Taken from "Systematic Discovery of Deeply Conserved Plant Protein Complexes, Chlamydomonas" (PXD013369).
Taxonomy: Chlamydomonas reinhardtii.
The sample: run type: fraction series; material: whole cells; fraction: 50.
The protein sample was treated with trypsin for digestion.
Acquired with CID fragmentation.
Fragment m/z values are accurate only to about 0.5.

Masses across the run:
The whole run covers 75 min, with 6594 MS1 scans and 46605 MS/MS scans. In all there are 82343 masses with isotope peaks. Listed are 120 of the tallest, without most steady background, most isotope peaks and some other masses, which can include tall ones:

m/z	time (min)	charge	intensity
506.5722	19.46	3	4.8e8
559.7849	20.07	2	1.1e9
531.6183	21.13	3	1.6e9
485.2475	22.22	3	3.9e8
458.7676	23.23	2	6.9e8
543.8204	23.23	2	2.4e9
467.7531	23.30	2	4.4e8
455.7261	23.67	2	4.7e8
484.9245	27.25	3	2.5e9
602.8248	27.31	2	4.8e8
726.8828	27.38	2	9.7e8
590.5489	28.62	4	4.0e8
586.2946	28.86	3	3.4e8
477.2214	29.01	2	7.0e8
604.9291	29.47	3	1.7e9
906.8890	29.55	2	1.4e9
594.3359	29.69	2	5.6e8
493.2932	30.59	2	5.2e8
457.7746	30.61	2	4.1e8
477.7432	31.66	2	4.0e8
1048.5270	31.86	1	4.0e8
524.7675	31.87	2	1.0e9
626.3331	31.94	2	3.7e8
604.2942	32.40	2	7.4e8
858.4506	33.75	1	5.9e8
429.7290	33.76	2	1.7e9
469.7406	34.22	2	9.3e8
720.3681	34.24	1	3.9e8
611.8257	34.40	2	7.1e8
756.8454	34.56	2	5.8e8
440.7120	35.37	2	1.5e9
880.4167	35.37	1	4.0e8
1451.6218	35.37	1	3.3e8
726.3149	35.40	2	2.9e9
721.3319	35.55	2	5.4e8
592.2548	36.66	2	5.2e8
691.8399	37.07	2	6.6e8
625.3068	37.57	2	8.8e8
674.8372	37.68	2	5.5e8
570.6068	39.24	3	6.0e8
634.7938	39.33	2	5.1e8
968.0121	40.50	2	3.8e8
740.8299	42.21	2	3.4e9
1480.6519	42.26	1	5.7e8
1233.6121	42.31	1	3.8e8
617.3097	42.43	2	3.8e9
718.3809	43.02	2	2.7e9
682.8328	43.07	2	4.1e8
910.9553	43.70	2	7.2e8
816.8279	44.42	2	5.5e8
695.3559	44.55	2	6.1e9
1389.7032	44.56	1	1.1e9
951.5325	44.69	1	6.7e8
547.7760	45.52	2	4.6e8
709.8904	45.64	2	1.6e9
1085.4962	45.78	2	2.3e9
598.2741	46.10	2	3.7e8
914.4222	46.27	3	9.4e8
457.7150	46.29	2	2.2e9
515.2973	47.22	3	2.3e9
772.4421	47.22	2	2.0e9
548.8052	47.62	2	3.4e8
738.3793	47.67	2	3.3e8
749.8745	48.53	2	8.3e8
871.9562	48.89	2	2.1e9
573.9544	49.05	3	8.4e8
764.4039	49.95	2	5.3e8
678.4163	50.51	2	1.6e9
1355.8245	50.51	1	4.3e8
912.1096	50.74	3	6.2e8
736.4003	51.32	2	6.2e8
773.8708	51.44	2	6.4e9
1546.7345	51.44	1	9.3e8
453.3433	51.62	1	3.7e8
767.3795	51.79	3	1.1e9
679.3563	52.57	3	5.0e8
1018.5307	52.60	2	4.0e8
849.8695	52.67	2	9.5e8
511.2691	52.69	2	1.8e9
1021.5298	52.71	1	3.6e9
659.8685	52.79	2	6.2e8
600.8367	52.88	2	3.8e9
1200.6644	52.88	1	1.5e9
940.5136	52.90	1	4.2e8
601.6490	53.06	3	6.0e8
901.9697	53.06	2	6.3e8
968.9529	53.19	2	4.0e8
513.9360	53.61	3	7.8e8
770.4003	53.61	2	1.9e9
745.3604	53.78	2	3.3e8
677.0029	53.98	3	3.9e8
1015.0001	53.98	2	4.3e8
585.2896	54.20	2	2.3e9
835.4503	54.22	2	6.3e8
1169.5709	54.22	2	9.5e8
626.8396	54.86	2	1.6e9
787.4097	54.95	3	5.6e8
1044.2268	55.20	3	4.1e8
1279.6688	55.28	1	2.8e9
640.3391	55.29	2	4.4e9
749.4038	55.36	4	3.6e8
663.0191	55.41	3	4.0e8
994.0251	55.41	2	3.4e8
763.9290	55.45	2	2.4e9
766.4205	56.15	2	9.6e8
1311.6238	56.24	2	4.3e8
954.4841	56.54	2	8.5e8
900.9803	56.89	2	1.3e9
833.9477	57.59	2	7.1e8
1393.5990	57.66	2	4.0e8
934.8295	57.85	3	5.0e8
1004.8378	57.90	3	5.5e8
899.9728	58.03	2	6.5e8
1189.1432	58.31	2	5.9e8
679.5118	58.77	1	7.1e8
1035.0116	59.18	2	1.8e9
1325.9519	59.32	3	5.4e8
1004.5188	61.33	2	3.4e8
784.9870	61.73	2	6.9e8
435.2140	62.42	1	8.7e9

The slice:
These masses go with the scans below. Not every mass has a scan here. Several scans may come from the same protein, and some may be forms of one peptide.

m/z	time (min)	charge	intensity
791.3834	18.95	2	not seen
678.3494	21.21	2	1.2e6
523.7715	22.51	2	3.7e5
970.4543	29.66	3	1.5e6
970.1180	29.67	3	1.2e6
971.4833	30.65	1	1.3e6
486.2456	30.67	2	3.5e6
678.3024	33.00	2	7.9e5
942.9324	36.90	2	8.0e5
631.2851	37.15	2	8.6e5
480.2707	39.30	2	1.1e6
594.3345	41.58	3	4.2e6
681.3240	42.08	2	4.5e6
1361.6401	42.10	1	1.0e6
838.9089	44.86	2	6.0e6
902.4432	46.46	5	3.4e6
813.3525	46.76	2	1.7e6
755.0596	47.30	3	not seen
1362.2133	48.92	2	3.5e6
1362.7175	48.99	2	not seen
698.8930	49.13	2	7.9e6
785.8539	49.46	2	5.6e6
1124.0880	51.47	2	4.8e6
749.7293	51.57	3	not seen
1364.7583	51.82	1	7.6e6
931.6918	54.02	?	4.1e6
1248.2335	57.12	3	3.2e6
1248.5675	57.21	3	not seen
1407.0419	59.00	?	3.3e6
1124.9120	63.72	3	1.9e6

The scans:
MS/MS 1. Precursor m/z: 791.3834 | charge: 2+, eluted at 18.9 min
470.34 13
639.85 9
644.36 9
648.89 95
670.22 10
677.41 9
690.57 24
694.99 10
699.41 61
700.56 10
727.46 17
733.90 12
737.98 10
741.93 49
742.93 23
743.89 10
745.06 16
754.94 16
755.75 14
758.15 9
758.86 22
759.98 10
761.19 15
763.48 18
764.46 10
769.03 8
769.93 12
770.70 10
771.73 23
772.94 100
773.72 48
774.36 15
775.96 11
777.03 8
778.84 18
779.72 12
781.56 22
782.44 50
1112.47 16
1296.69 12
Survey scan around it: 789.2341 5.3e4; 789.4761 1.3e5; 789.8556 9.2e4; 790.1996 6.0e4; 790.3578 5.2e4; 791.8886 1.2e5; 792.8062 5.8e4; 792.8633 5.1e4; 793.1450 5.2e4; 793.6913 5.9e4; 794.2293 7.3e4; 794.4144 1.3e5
Best candidate: LATPSGGGGGGAGGDTPPR
Posterior probability: 0.90
Protein: Dynein regulatory complex subunit 7 (CHLRE_14g612700v5, A0A2K3CXC4)
Fragment matches: y7 = 699.41, y16 = 1296.69, y16++ = 648.89, y4 or b5 = 470.34, y14 or b15 = 1112.47, precursor-H2O++ = 782.44, y7 isotope = 700.56

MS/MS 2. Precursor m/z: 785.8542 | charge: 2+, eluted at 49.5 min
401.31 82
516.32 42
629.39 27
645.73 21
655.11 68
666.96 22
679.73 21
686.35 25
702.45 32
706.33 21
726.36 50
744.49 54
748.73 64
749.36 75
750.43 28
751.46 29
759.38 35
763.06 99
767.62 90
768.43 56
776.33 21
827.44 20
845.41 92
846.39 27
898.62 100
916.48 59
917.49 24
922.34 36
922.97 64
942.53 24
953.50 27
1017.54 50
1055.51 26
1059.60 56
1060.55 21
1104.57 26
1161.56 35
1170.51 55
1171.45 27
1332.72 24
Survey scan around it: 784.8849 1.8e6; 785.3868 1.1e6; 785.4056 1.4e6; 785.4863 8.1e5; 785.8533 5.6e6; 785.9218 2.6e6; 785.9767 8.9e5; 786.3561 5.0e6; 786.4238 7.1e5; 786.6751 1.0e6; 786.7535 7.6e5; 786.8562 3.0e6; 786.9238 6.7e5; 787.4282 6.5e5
Best candidate: FDFGSTATDLDPER
Posterior probability: 0.99
Protein: FAD/NAD(P)-binding domain-containing protein (CHLRE_02g098850v5, A8I208)
Fragment matches: y3 = 401.31, y4 = 516.32, y5 = 629.39, y6 = 744.49, y7 = 845.41, y8 = 916.48, y9 = 1017.54, y10 = 1104.57, y11 = 1161.56, y12++ = 655.11, b7 = 726.36, b8 = 827.44, b9 = 942.53, b10 = 1055.51, b11 = 1170.51, y7 isotope = 846.39, y8 isotope = 917.49, b11 isotope = 1171.45

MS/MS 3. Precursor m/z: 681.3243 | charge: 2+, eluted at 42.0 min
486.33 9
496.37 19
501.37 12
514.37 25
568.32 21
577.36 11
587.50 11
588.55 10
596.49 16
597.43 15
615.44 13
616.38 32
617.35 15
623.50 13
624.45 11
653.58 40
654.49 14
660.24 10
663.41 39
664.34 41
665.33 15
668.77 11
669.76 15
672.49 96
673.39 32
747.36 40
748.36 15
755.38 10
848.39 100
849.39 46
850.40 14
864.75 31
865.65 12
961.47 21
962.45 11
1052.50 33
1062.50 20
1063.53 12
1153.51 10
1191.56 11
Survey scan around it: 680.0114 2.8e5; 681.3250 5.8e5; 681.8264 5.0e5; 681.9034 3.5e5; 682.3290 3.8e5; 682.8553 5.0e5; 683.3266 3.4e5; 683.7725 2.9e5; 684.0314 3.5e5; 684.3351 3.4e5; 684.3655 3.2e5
Best candidate: VAETLTMDYYR
Posterior probability: 0.99
Protein: UDP-glucuronate decarboxylase (CHLRE_03g169400v5, A8IEW6)
Fragment matches: y3 = 501.37, y4 = 616.38, y5 = 747.36, y6 = 848.39, y7 = 961.47, y8 = 1062.50, y9 = 1191.56, y9++ = 596.49, b5 = 514.37, b6 = 615.44, b5-H2O = 496.37, a5 = 486.33, precursor-H2O++ = 672.49, y4 isotope = 617.35, y5 isotope = 748.36, y6 isotope = 849.39, y7 isotope = 962.45, y8 isotope = 1063.53

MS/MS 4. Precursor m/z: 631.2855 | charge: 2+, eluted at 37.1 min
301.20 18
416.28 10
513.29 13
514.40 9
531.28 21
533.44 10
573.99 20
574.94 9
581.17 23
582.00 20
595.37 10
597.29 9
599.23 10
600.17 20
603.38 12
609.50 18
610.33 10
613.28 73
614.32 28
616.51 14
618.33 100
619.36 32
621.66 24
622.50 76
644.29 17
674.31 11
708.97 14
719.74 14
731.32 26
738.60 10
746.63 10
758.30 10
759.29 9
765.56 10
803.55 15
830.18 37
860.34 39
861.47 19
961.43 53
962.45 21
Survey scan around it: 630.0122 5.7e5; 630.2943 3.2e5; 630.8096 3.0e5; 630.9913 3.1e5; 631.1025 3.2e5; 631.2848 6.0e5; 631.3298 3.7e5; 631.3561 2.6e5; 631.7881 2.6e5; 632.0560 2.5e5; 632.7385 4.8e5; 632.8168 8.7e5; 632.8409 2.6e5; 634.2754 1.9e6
Best candidate: NWTEIPC(cam)EGR
Posterior probability: 0.99
Protein: Dynein regulatory complex subunit 7 (CHLRE_14g612700v5, A0A2K3CXC4)
Fragment matches: y5 = 618.33, y6 = 731.32, y7 = 860.34, y8 = 961.43, b2 = 301.20, b4 = 531.28, b5 = 644.29, b4-H2O = 513.29, precursor-H2O++ = 622.50, y5 isotope = 619.36, y7 isotope = 861.47, y8 isotope = 962.45

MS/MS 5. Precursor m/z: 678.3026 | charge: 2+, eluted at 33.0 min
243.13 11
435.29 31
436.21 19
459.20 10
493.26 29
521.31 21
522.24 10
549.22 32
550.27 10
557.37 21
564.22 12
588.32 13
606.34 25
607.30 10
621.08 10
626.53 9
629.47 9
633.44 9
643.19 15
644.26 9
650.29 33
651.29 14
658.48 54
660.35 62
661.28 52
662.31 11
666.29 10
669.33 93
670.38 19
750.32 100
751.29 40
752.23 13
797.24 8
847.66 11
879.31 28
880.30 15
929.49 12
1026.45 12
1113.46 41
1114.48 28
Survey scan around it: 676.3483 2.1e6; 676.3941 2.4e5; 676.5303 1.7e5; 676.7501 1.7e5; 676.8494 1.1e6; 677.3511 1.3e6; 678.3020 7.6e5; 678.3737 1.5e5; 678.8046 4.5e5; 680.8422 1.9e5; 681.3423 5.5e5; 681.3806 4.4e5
Best candidate: LESFEPC(cam)C(cam)SVK
Posterior probability: 0.99
Protein: Cysteine synthase (CHLRE_08g367600v5, A0A2K3DH20)
Fragment matches: y4 = 493.26, y6 = 750.32, y7 = 879.31, y8 = 1026.45, y9 = 1113.46, y9++ = 557.37, b2 = 243.13, b5 = 606.34, b4-H2O = 459.20, b5-H2O = 588.32, precursor-H2O++ = 669.33, b5 isotope = 607.30, y6 isotope = 751.29, y7 isotope = 880.30, y9 isotope = 1114.48

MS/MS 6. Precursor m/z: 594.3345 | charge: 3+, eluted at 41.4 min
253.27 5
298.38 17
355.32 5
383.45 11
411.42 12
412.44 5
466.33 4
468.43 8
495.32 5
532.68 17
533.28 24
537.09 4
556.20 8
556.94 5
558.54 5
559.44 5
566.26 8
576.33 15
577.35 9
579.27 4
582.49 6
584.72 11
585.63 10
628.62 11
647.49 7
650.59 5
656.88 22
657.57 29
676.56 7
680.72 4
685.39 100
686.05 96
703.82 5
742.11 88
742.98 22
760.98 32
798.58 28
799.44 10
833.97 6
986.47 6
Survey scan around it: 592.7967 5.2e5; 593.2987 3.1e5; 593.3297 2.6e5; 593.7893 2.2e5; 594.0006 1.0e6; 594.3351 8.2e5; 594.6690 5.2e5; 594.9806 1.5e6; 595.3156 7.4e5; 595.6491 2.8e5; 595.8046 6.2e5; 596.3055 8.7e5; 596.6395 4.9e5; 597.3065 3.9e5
Best candidate: LAIIGGGPAAHTAAIYAGR via the M+1 peak
Posterior probability: 0.99
Protein: FAD/NAD(P)-binding domain-containing protein (CHLRE_02g098850v5, A8I208)
Fragment matches: y4 = 466.33, y5 = 579.27, y6 = 650.59, y13++ = 628.62, y14++ = 656.88, y15++ = 685.39, y16++ = 742.11, y16+++ = 495.32, y17++ = 798.58, y18++ = 833.97, b3 = 298.38, b5 = 468.43, b7 = 582.49, b13++ = 566.26, y15-H2O++ = 676.56, a4 = 383.45, b4 or b10++ = 411.42

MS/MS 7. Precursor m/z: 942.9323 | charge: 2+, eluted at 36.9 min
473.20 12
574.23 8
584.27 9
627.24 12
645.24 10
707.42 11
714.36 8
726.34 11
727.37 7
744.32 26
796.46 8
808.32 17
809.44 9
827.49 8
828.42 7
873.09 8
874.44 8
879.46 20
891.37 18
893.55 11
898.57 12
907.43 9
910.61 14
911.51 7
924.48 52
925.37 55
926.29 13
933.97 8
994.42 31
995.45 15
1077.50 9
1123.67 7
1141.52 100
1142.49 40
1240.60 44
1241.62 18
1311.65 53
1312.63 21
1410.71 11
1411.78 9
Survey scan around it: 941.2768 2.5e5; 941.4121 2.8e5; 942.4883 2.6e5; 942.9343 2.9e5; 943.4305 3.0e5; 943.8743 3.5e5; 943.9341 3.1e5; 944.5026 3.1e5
Best candidate: SDSGQVAVFDATNTTESR
Posterior probability: 0.90
Protein: 6-phosphofructo-2-kinase domain-containing protein (CHLRE_16g691888v5, A0A2K3CWA5)
Fragment matches: y6 = 707.42, y7 = 808.32, y8 = 879.46, y9 = 994.42, y10 = 1141.52, y11 = 1240.60, y12 = 1311.65, y13 = 1410.71, b6 = 574.23, b7 = 645.24, b8 = 744.32, b9 = 891.37, b11 = 1077.50, y10-H2O = 1123.67, b7-H2O = 627.24, b8-H2O = 726.34, b9-NH3 = 874.44, precursor-H2O++ = 933.97, y7 isotope = 809.44, y9 isotope = 995.45, y10 isotope = 1142.49, y11 isotope = 1241.62, y12 isotope = 1312.63, y13 isotope = 1411.78

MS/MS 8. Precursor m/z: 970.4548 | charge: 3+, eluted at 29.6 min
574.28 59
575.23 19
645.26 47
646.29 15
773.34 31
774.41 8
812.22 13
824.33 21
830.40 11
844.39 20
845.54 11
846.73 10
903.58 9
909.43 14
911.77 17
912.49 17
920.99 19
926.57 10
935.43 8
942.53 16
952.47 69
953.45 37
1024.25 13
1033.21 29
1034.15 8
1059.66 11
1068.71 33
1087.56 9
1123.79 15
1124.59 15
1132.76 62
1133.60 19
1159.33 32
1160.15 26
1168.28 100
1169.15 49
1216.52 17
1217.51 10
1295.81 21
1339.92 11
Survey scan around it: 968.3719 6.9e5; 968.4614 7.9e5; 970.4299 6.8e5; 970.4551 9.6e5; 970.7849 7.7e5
Best candidate: EQQHQVQQGTEAASGIEDGAAQAPSASGR via the M+1 peak
Posterior probability: 0.90
Protein: Uncharacterized protein (CHLRE_06g263500v5, A8HX36)
Fragment matches: y6 = 574.28, y7 = 645.26, y8 = 773.34, y9 = 844.39, y12 = 1087.56, y13 = 1216.52, b17++ = 911.77, b20++ = 1033.21, b21++ = 1068.71, b22++ = 1132.76, b23++ = 1168.28, b26++ = 1295.81, b21-H2O++ = 1059.66, y6 isotope = 575.23, y7 isotope = 646.29, y8 isotope = 774.41, y9 isotope = 845.54, y13 isotope = 1217.51

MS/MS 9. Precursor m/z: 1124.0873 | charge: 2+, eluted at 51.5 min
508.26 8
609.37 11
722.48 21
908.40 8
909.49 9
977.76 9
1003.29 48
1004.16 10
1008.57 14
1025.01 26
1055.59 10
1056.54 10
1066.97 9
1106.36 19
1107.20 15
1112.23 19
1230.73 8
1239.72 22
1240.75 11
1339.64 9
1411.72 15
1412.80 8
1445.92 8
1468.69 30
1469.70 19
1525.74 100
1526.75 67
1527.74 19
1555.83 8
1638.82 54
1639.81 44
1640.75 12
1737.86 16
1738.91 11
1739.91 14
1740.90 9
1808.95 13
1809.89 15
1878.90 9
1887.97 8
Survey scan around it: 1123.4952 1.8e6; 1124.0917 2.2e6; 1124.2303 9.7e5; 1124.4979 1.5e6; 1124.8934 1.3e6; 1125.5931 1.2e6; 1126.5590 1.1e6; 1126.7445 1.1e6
Best candidate: NKPVAVIGGGDSAMEEALFLTK
Posterior probability: 0.99
Protein: FAD/NAD(P)-binding domain-containing protein (CHLRE_02g098850v5, A8I208)
Fragment matches: y4 = 508.26, y11 = 1239.72, y13 = 1411.72, y14 = 1468.69, y15 = 1525.74, y16 = 1638.82, y17 = 1737.86, y18 = 1808.95, y20++ = 1003.29, y21++ = 1066.97, b6 = 609.37, b7 = 722.48, b11 = 1008.57, b16 = 1555.83, b18 = 1739.91, y11 isotope = 1240.75, y13 isotope = 1412.80, y14 isotope = 1469.70, y15 isotope = 1526.75, y16 isotope = 1639.81, y17 isotope = 1738.91, b18 isotope = 1740.90, y18 isotope = 1809.89

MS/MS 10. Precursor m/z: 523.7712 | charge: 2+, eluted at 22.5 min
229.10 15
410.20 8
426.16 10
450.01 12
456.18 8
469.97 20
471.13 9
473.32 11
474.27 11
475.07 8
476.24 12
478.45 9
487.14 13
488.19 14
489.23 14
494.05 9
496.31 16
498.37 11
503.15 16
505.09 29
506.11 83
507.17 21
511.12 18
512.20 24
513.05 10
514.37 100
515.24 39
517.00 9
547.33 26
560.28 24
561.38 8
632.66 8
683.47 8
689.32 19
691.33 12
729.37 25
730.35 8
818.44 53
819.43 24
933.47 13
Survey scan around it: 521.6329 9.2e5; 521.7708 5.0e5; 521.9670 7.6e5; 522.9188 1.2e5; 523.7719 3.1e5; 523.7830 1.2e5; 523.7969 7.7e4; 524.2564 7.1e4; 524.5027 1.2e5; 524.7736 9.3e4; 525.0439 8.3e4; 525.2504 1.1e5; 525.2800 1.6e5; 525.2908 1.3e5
Best candidate: LDEESAALAK
Posterior probability: 0.99
Protein: Dynein regulatory complex subunit 7 (CHLRE_14g612700v5, A0A2K3CXC4)
Fragment matches: y5 = 473.32, y6 = 560.28, y7 = 689.32, y8 = 818.44, y8++ = 410.20, y9 = 933.47, b2 = 229.10, b4 = 487.14, precursor-H2O++ = 514.37, y6 isotope = 561.38, y8 isotope = 819.43

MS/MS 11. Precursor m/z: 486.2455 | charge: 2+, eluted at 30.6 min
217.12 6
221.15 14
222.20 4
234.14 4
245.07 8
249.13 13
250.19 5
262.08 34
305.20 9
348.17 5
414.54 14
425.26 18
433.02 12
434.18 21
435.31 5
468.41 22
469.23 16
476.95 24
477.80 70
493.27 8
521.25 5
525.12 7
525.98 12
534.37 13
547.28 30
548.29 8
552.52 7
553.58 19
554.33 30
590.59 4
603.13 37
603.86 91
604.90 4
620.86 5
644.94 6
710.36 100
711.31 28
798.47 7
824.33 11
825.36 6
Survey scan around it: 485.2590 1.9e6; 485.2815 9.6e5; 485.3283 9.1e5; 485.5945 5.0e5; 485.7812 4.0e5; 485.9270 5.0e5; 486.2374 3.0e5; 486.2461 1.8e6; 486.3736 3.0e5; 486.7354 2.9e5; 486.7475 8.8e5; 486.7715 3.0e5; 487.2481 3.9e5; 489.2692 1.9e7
Best candidate: FNYLEASK
Posterior probability: 0.99
Protein: FAD/NAD(P)-binding domain-containing protein (CHLRE_02g098850v5, A8I208)
Fragment matches: y3 = 305.20, y4 = 434.18, y5 = 547.28, y6 = 710.36, y7 = 824.33, b2 = 262.08, b3 = 425.26, b7 = 825.36, y2-NH3 = 217.12, b2-NH3 = 245.07, b4-NH3 = 521.25, y4 isotope = 435.31, y5 isotope = 548.29, y6 isotope = 711.31

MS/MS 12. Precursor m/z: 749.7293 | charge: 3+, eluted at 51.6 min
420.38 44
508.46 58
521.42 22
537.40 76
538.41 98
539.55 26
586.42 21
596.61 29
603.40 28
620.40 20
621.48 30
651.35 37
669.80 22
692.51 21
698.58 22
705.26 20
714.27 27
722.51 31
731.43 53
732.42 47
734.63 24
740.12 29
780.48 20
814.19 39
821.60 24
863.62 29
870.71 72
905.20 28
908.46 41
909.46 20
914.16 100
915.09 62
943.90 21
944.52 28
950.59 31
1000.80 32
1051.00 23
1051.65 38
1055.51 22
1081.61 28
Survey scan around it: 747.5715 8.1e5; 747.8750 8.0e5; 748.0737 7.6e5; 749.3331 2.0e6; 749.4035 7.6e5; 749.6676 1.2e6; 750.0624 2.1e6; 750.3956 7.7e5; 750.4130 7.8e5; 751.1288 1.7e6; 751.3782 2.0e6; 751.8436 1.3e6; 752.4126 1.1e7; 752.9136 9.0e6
Best candidate: NKPVAVIGGGDSAMEEALFLTK
Posterior probability: 0.99
Protein: FAD/NAD(P)-binding domain-containing protein (CHLRE_02g098850v5, A8I208)
Fragment matches: y4 = 508.46, y5 = 621.48, y6 = 692.51, y7 = 821.60, y8 = 950.59, y9 = 1081.61, y11++ = 620.40, y18++ = 905.20, b7 = 722.51, b15++ = 714.27, b17++ = 814.19, b18++ = 870.71, b19++ = 943.90, b20++ = 1000.80, b21++ = 1051.00, y5-H2O = 603.40

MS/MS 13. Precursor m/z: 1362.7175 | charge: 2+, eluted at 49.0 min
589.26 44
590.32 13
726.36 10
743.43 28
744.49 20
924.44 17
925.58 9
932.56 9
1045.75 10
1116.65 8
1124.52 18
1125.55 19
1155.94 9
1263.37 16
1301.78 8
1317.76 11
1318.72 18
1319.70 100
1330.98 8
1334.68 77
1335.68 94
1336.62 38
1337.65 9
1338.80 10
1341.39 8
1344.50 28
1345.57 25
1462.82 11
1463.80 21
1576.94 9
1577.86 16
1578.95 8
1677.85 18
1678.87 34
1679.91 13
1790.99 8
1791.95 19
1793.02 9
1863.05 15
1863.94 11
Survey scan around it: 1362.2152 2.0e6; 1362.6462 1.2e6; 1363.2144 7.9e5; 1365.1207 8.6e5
Best candidate: VVSNFVSQALTNKPITVYGDGQQTR via the M+2 peak
Posterior probability: 0.65
Also possible: VVSNFVSQALTN(deam)KPITVYGDGQQTR via the M+1 peak (confidence 0.10); VVSNFVSQALTNKPITVYGDGQQ(deam)TR via the M+1 peak (confidence 0.10); VVSNFVSQALTNKPITVYGDGQ(deam)QTR via the M+1 peak (confidence 0.05)
Protein: UDP-glucuronate decarboxylase (CHLRE_03g169400v5, A8IEW6)
Fragment matches under the best match: y5 = 589.26, y8 = 924.44, y10 = 1124.52, y12 = 1334.68, y13 = 1462.82, y14 = 1576.94, y15 = 1677.85, y16 = 1790.99, b9 = 932.56, b10 = 1045.75, b14++ or y7-H2O = 743.43, y5 isotope = 590.32, y8 isotope = 925.58

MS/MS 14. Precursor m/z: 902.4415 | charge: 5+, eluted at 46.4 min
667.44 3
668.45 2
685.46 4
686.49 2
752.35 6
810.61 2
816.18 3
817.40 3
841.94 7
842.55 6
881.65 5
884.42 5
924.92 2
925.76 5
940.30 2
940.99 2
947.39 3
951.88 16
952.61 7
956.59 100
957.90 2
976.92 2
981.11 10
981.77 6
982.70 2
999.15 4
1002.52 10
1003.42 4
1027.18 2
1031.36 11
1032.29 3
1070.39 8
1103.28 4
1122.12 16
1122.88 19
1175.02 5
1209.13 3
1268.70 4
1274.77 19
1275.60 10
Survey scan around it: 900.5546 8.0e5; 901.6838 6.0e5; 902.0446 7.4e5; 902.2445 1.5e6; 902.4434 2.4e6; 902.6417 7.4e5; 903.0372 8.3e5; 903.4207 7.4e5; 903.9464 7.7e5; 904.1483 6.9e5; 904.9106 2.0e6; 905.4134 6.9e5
Best candidate: unassigned

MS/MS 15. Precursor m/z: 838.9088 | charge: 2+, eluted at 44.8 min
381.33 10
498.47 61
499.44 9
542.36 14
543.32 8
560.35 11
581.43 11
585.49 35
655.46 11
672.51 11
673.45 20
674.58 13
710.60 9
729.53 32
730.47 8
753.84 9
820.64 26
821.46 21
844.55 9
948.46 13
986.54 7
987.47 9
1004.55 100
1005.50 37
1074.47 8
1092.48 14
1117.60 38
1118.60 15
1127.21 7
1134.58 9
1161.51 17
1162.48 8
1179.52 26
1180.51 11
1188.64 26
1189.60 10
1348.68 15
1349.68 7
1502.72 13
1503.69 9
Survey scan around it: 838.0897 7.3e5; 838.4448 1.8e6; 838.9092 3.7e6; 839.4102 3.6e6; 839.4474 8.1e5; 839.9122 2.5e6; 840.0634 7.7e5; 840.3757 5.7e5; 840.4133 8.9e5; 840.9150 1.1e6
Best candidate: GISAC(cam)AIC(cam)DGSSPLIR
Posterior probability: 0.99
Protein: FAD/NAD(P)-binding domain-containing protein (CHLRE_02g098850v5, A8I208)
Fragment matches: y4 = 498.47, y5 = 585.49, y6 = 672.51, y7 = 729.53, y8 = 844.55, y9 = 1004.55, y10 = 1117.60, y11 = 1188.64, y12 = 1348.68, y13++ = 710.60, y14++ = 753.84, b6 = 560.35, b7 = 673.45, b9 = 948.46, b11 = 1092.48, b12 = 1179.52, b15 = 1502.72, y9-H2O = 986.54, b6-H2O = 542.36, b10-H2O = 987.47, b11-H2O = 1074.47, b12-H2O = 1161.51, y6-NH3 or b7-H2O = 655.46, y4 isotope = 499.44, y7 isotope = 730.47, y10 isotope = 1118.60, b12 isotope = 1180.51, y11 isotope = 1189.60, y12 isotope = 1349.68, b15 isotope = 1503.69

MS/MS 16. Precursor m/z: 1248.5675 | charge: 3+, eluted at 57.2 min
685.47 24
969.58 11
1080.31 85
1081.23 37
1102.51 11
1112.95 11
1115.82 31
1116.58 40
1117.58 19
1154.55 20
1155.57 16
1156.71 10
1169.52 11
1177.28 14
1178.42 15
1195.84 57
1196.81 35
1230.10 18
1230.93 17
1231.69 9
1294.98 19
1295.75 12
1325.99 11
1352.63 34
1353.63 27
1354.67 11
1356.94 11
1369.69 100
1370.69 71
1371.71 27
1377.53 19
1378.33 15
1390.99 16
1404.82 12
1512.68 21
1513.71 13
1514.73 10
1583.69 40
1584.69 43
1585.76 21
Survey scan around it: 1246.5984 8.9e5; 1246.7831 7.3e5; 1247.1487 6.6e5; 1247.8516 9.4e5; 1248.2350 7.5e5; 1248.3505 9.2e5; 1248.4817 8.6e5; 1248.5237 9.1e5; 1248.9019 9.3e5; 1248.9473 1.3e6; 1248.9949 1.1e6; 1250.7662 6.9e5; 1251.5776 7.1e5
Best candidate: GQVELDEYGYVVC(cam)APGTC(cam)STSVPGVFAAGDVMDYK via the M+2 peak
Posterior probability: 0.60
Also possible: something else (confidence 0.40)
Protein: FAD/NAD(P)-binding domain-containing protein (CHLRE_02g098850v5, A8I208), if the peptide is right
Fragment matches: y9 = 969.58, y10 = 1116.58, y13 = 1369.69, y13++ = 685.47, y21++ = 1080.31, y22++ = 1115.82, y23++ = 1195.84, y25++ = 1294.98, y27++ = 1404.82, b10 = 1154.55, b12 = 1352.63, b13 = 1512.68, b14 = 1583.69, b31-H2O++ = 1584.69, y10 isotope = 1117.58, b10 isotope = 1155.57, b12 isotope = 1353.63, y13 isotope = 1370.69, b13 isotope = 1513.71

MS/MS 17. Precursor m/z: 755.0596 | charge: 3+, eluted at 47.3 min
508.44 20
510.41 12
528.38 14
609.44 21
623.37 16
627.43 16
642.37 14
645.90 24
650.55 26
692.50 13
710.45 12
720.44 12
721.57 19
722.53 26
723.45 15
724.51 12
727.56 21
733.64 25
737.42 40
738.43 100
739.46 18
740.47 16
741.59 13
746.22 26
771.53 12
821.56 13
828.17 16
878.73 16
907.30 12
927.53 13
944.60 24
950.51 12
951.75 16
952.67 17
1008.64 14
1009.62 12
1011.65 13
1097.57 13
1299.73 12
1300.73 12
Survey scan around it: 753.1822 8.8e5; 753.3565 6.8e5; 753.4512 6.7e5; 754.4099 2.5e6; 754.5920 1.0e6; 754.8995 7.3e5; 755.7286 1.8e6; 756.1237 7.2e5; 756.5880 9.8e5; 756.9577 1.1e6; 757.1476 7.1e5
Compared with scan 12, the neutral mass is about 15.99 Da heavier. Shared peaks include scan 12's b7, y4, y6, y7 and y8. Shifted by that mass, divided by the ion's charge: that scan's b18++ to 878.73, y9 to 1097.57.
Best candidate: NKPVAVIGGGDSAM(ox)EEALFLTK
Posterior probability: 0.90
Protein: FAD/NAD(P)-binding domain-containing protein (CHLRE_02g098850v5, A8I208)
Fragment matches: y4 = 508.44, y6 = 692.50, y7 = 821.56, y8 = 950.51, y9 = 1097.57, y15++ = 771.53, y16++ = 828.17, b5 = 510.41, b6 = 609.44, b7 = 722.53, b18++ = 878.73, b11 or b20++ = 1008.64, b7 isotope = 723.45

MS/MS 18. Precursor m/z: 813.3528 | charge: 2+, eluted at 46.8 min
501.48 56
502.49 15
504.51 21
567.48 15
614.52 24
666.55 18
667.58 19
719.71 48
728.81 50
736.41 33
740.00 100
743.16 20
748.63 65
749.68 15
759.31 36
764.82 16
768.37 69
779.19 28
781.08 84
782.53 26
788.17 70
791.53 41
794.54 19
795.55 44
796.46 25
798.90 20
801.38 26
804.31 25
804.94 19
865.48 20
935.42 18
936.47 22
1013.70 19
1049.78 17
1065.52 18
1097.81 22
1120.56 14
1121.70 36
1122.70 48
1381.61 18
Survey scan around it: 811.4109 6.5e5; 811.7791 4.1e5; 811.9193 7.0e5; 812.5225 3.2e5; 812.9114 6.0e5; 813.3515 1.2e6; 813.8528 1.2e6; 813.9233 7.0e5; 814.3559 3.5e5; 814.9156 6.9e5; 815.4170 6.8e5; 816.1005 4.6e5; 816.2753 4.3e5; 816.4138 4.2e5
Best candidate: FPGSGDEAEGGFWNR
Posterior probability: 0.90
Protein: FAD/NAD(P)-binding domain-containing protein (CHLRE_02g098850v5, A8I208)
Fragment matches: y6 = 736.41, y7 = 865.48, y8 = 936.47, y9 = 1065.52, y13 = 1381.61, y14++ = 740.00, precursor-H2O++ = 804.31

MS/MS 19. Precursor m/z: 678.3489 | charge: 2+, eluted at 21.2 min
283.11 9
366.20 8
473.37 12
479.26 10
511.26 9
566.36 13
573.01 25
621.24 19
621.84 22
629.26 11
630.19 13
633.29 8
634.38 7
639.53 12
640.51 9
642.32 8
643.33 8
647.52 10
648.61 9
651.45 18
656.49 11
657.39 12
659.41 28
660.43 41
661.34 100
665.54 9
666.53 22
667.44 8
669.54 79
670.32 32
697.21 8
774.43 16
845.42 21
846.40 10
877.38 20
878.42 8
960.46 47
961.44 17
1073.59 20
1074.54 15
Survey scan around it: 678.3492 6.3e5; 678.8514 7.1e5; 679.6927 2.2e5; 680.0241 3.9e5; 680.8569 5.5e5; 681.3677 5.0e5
Best candidate: NPALDADADVAKR
Posterior probability: 0.99
Protein: Dynein regulatory complex subunit 7 (CHLRE_14g612700v5, A0A2K3CXC4)
Fragment matches: y4 = 473.37, y6 = 659.41, y7 = 774.43, y8 = 845.42, y9 = 960.46, y10 = 1073.59, y11++ = 573.01, b3 = 283.11, b5 = 511.26, b7 = 697.21, precursor-H2O++ = 669.54, y8 isotope = 846.40, y9 isotope = 961.44, y10 isotope = 1074.54

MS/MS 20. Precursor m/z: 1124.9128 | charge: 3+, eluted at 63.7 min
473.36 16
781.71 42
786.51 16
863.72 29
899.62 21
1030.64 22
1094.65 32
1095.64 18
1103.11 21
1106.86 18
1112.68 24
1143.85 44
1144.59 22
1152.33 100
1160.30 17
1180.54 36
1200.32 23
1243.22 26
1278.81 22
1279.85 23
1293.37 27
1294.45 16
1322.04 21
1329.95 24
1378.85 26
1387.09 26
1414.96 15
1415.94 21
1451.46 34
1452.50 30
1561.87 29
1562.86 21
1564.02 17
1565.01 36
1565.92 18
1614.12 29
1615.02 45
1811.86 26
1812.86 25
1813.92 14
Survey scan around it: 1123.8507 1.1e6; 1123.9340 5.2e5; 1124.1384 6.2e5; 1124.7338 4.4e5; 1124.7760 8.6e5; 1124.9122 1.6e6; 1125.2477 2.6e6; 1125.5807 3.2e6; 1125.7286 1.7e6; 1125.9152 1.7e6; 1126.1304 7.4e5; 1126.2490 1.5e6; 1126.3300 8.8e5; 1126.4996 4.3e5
Best candidate: GLVTVMDGPEIGPFNIGNPGEFTMLELANLVK
Posterior probability: 0.90
Protein: UDP-glucuronate decarboxylase (CHLRE_03g169400v5, A8IEW6)
Fragment matches: y4 = 473.36, y7 = 786.51, y8 = 899.62, y9 = 1030.64, y11 = 1278.81, y14 = 1561.87, y14++ = 781.71, y26++ = 1387.09, b11 = 1112.68, b18 = 1811.86, b31++ = 1614.12, y23-H2O++ = 1243.22, b11-H2O = 1094.65, b11-H2O isotope = 1095.64, y14 isotope = 1562.86, b18 isotope = 1812.86

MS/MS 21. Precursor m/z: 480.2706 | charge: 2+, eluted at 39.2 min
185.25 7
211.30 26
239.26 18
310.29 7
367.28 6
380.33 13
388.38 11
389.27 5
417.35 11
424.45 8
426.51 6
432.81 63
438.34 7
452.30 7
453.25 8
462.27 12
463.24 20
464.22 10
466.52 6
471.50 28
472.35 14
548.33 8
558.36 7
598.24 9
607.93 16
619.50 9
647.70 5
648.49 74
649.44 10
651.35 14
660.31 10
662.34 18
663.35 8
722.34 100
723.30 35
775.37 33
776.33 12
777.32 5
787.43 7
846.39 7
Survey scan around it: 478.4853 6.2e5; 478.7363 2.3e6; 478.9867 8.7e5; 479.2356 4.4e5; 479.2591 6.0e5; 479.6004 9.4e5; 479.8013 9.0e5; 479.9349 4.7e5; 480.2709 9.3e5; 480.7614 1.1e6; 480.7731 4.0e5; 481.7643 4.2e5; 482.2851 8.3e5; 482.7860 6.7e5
Best candidate: IALNMIER
Posterior probability: 0.90
Protein: Cysteine synthase (CHLRE_08g367600v5, A0A2K3DH20)
Fragment matches: y3 = 417.35, y4 = 548.33, y5 = 662.34, y6 = 775.37, y6++ = 388.38, y7 = 846.39, b2 = 185.25, precursor-H2O++ = 471.50, y5 isotope = 663.35, y6 isotope = 776.33

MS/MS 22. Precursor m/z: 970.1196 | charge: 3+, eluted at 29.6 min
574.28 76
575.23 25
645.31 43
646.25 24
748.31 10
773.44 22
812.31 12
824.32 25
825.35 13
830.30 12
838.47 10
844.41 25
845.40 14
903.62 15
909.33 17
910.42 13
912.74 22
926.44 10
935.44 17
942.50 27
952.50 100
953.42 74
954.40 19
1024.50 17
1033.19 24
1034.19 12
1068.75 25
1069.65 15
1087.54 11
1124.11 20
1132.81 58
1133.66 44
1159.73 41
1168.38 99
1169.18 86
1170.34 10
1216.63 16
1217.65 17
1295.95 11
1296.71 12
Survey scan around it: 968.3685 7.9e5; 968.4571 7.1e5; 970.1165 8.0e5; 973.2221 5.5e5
Best candidate: EQQHQVQQGTEAASGIEDGAAQAPSASGR
Posterior probability: 0.90
Protein: Uncharacterized protein (CHLRE_06g263500v5, A8HX36)
Fragment matches: y6 = 574.28, y7 = 645.31, y8 = 773.44, y9 = 844.41, y12 = 1087.54, b20++ = 1033.19, b21++ = 1068.75, b22++ = 1132.81, b23++ = 1168.38, y13 or b24++ = 1216.63, y6 isotope = 575.23, y7 isotope = 646.25, y9 isotope = 845.40

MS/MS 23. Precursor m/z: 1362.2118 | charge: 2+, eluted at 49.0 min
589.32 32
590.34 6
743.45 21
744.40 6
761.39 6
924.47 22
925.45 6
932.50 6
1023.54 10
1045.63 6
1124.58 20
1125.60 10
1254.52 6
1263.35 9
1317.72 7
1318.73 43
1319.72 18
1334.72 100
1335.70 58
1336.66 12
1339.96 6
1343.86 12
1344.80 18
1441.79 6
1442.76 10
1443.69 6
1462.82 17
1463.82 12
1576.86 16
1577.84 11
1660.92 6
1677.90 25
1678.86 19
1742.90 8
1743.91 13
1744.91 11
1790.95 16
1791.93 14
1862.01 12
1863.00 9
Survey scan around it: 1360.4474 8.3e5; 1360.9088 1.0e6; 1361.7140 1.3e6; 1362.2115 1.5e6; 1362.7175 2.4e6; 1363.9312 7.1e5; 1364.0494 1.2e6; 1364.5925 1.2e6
Best candidate: VVSNFVSQALTNKPITVYGDGQQTR via the M+1 peak
Posterior probability: 0.98
Protein: UDP-glucuronate decarboxylase (CHLRE_03g169400v5, A8IEW6)
Fragment matches: y5 = 589.32, y7 = 761.39, y8 = 924.47, y9 = 1023.54, y10 = 1124.58, y12 = 1334.72, y13 = 1462.82, y14 = 1576.86, y15 = 1677.90, y16 = 1790.95, y17 = 1862.01, b9 = 932.50, b10 = 1045.63, y12-NH3 = 1317.72, y15-NH3 = 1660.92, b14++ or y7-H2O = 743.45, y5 isotope = 590.34, y8 isotope = 925.45, y10 isotope = 1125.60, y12 isotope = 1335.70, y13 isotope = 1463.82, y14 isotope = 1577.84, y15 isotope = 1678.86, y16 isotope = 1791.93, y17 isotope = 1863.00

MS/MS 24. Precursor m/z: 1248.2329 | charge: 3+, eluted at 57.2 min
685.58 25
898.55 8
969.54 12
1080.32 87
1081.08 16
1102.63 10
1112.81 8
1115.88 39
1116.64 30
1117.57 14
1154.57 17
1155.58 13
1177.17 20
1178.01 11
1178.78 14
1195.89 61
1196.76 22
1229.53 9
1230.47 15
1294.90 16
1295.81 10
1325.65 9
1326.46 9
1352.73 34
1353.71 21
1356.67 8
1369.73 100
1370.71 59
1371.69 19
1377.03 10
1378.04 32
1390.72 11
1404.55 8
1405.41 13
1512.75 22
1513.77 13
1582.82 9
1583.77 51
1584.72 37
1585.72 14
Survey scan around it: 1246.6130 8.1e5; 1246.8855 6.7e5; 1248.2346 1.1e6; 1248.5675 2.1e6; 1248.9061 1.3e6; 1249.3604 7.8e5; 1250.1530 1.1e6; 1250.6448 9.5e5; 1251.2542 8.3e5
Best candidate: GQVELDEYGYVVC(cam)APGTC(cam)STSVPGVFAAGDVMDYK via the M+1 peak
Posterior probability: 0.90
Protein: FAD/NAD(P)-binding domain-containing protein (CHLRE_02g098850v5, A8I208)
Fragment matches: y8 = 898.55, y9 = 969.54, y13 = 1369.73, y13++ = 685.58, y21++ = 1080.32, y22++ = 1115.88, y23++ = 1195.89, y25++ = 1294.90, y27++ = 1404.55, b10 = 1154.57, b12 = 1352.73, b13 = 1512.75, b14 = 1583.77, b10 isotope = 1155.58, b12 isotope = 1353.71, y13 isotope = 1370.71, b13 isotope = 1513.77, b14 isotope = 1584.72

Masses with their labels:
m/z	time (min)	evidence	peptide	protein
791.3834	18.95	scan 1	LATPSGGGGGGAGGDTPPR	Dynein regulatory complex subunit 7 (A0A2K3CXC4)
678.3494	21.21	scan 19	NPALDADADVAKR	Dynein regulatory complex subunit 7 (A0A2K3CXC4)
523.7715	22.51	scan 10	LDEESAALAK	Dynein regulatory complex subunit 7 (A0A2K3CXC4)
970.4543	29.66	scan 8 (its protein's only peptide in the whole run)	EQQHQVQQGTEAASGIEDGAAQAPSASGR via the M+1 peak	Uncharacterized protein (A8HX36) (rests on one peptide)
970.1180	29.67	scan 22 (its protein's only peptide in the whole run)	EQQHQVQQGTEAASGIEDGAAQAPSASGR	Uncharacterized protein (A8HX36) (rests on one peptide)
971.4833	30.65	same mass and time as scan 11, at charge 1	FNYLEASK	FAD/NAD(P)-binding domain-containing protein (A8I208)
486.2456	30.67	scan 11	FNYLEASK	FAD/NAD(P)-binding domain-containing protein (A8I208)
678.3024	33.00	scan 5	LESFEPC(cam)C(cam)SVK	Cysteine synthase (A0A2K3DH20)
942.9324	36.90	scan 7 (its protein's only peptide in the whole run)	SDSGQVAVFDATNTTESR	6-phosphofructo-2-kinase domain-containing protein (A0A2K3CWA5) (rests on one peptide)
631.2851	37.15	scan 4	NWTEIPC(cam)EGR	Dynein regulatory complex subunit 7 (A0A2K3CXC4)
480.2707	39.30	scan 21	IALNMIER	Cysteine synthase (A0A2K3DH20)
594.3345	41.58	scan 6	LAIIGGGPAAHTAAIYAGR via the M+1 peak	FAD/NAD(P)-binding domain-containing protein (A8I208)
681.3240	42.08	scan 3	VAETLTMDYYR	UDP-glucuronate decarboxylase (A8IEW6)
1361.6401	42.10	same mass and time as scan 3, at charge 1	VAETLTMDYYR	UDP-glucuronate decarboxylase (A8IEW6)
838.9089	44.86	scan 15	GISAC(cam)AIC(cam)DGSSPLIR	FAD/NAD(P)-binding domain-containing protein (A8I208)
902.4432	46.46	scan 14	unlabelled	-
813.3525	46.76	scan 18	FPGSGDEAEGGFWNR	FAD/NAD(P)-binding domain-containing protein (A8I208)
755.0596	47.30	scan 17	NKPVAVIGGGDSAM(ox)EEALFLTK	FAD/NAD(P)-binding domain-containing protein (A8I208)
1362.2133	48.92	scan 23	VVSNFVSQALTNKPITVYGDGQQTR via the M+1 peak	UDP-glucuronate decarboxylase (A8IEW6)
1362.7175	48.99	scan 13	VVSNFVSQALTNKPITVYGDGQQTR via the M+2 peak (uncertain)	UDP-glucuronate decarboxylase (A8IEW6)
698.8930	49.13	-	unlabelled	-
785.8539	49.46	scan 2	FDFGSTATDLDPER	FAD/NAD(P)-binding domain-containing protein (A8I208)
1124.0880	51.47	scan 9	NKPVAVIGGGDSAMEEALFLTK	FAD/NAD(P)-binding domain-containing protein (A8I208)
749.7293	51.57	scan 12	NKPVAVIGGGDSAMEEALFLTK	FAD/NAD(P)-binding domain-containing protein (A8I208)
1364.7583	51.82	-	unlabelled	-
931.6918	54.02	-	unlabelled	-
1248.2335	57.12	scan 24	GQVELDEYGYVVC(cam)APGTC(cam)STSVPGVFAAGDVMDYK via the M+1 peak	FAD/NAD(P)-binding domain-containing protein (A8I208)
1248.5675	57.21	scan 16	GQVELDEYGYVVC(cam)APGTC(cam)STSVPGVFAAGDVMDYK via the M+2 peak (uncertain)	FAD/NAD(P)-binding domain-containing protein (A8I208), if the peptide is right
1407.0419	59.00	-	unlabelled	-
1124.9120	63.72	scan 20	GLVTVMDGPEIGPFNIGNPGEFTMLELANLVK	UDP-glucuronate decarboxylase (A8IEW6)

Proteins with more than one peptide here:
- Scans 1, 4, 10 and 19: 4 peptides of Dynein regulatory complex subunit 7 (CHLRE_14g612700v5, A0A2K3CXC4). These scans cover residues 489-498, 1085-1103, 1343-1355 and 1520-1529 of its 1598 residues.
- Scans 2, 6, 9, 11, 12, 15, 17, 18 and 24: 7 peptides of FAD/NAD(P)-binding domain-containing protein (CHLRE_02g098850v5, A8I208). These scans cover residues 56-74, 219-271, 282-289, 385-419 and 489-502 of its 509 residues. Scan 16 may belong here too.
- Scans 3, 13, 20 and 23: 3 peptides of UDP-glucuronate decarboxylase (CHLRE_03g169400v5, A8IEW6). These scans cover residues 167-177, 203-227 and 238-269 of its 328 residues.
- Scans 5 and 21: 2 peptides of Cysteine synthase (CHLRE_08g367600v5, A0A2K3DH20). These scans cover residues 19-29 and 32-39 of its 325 residues.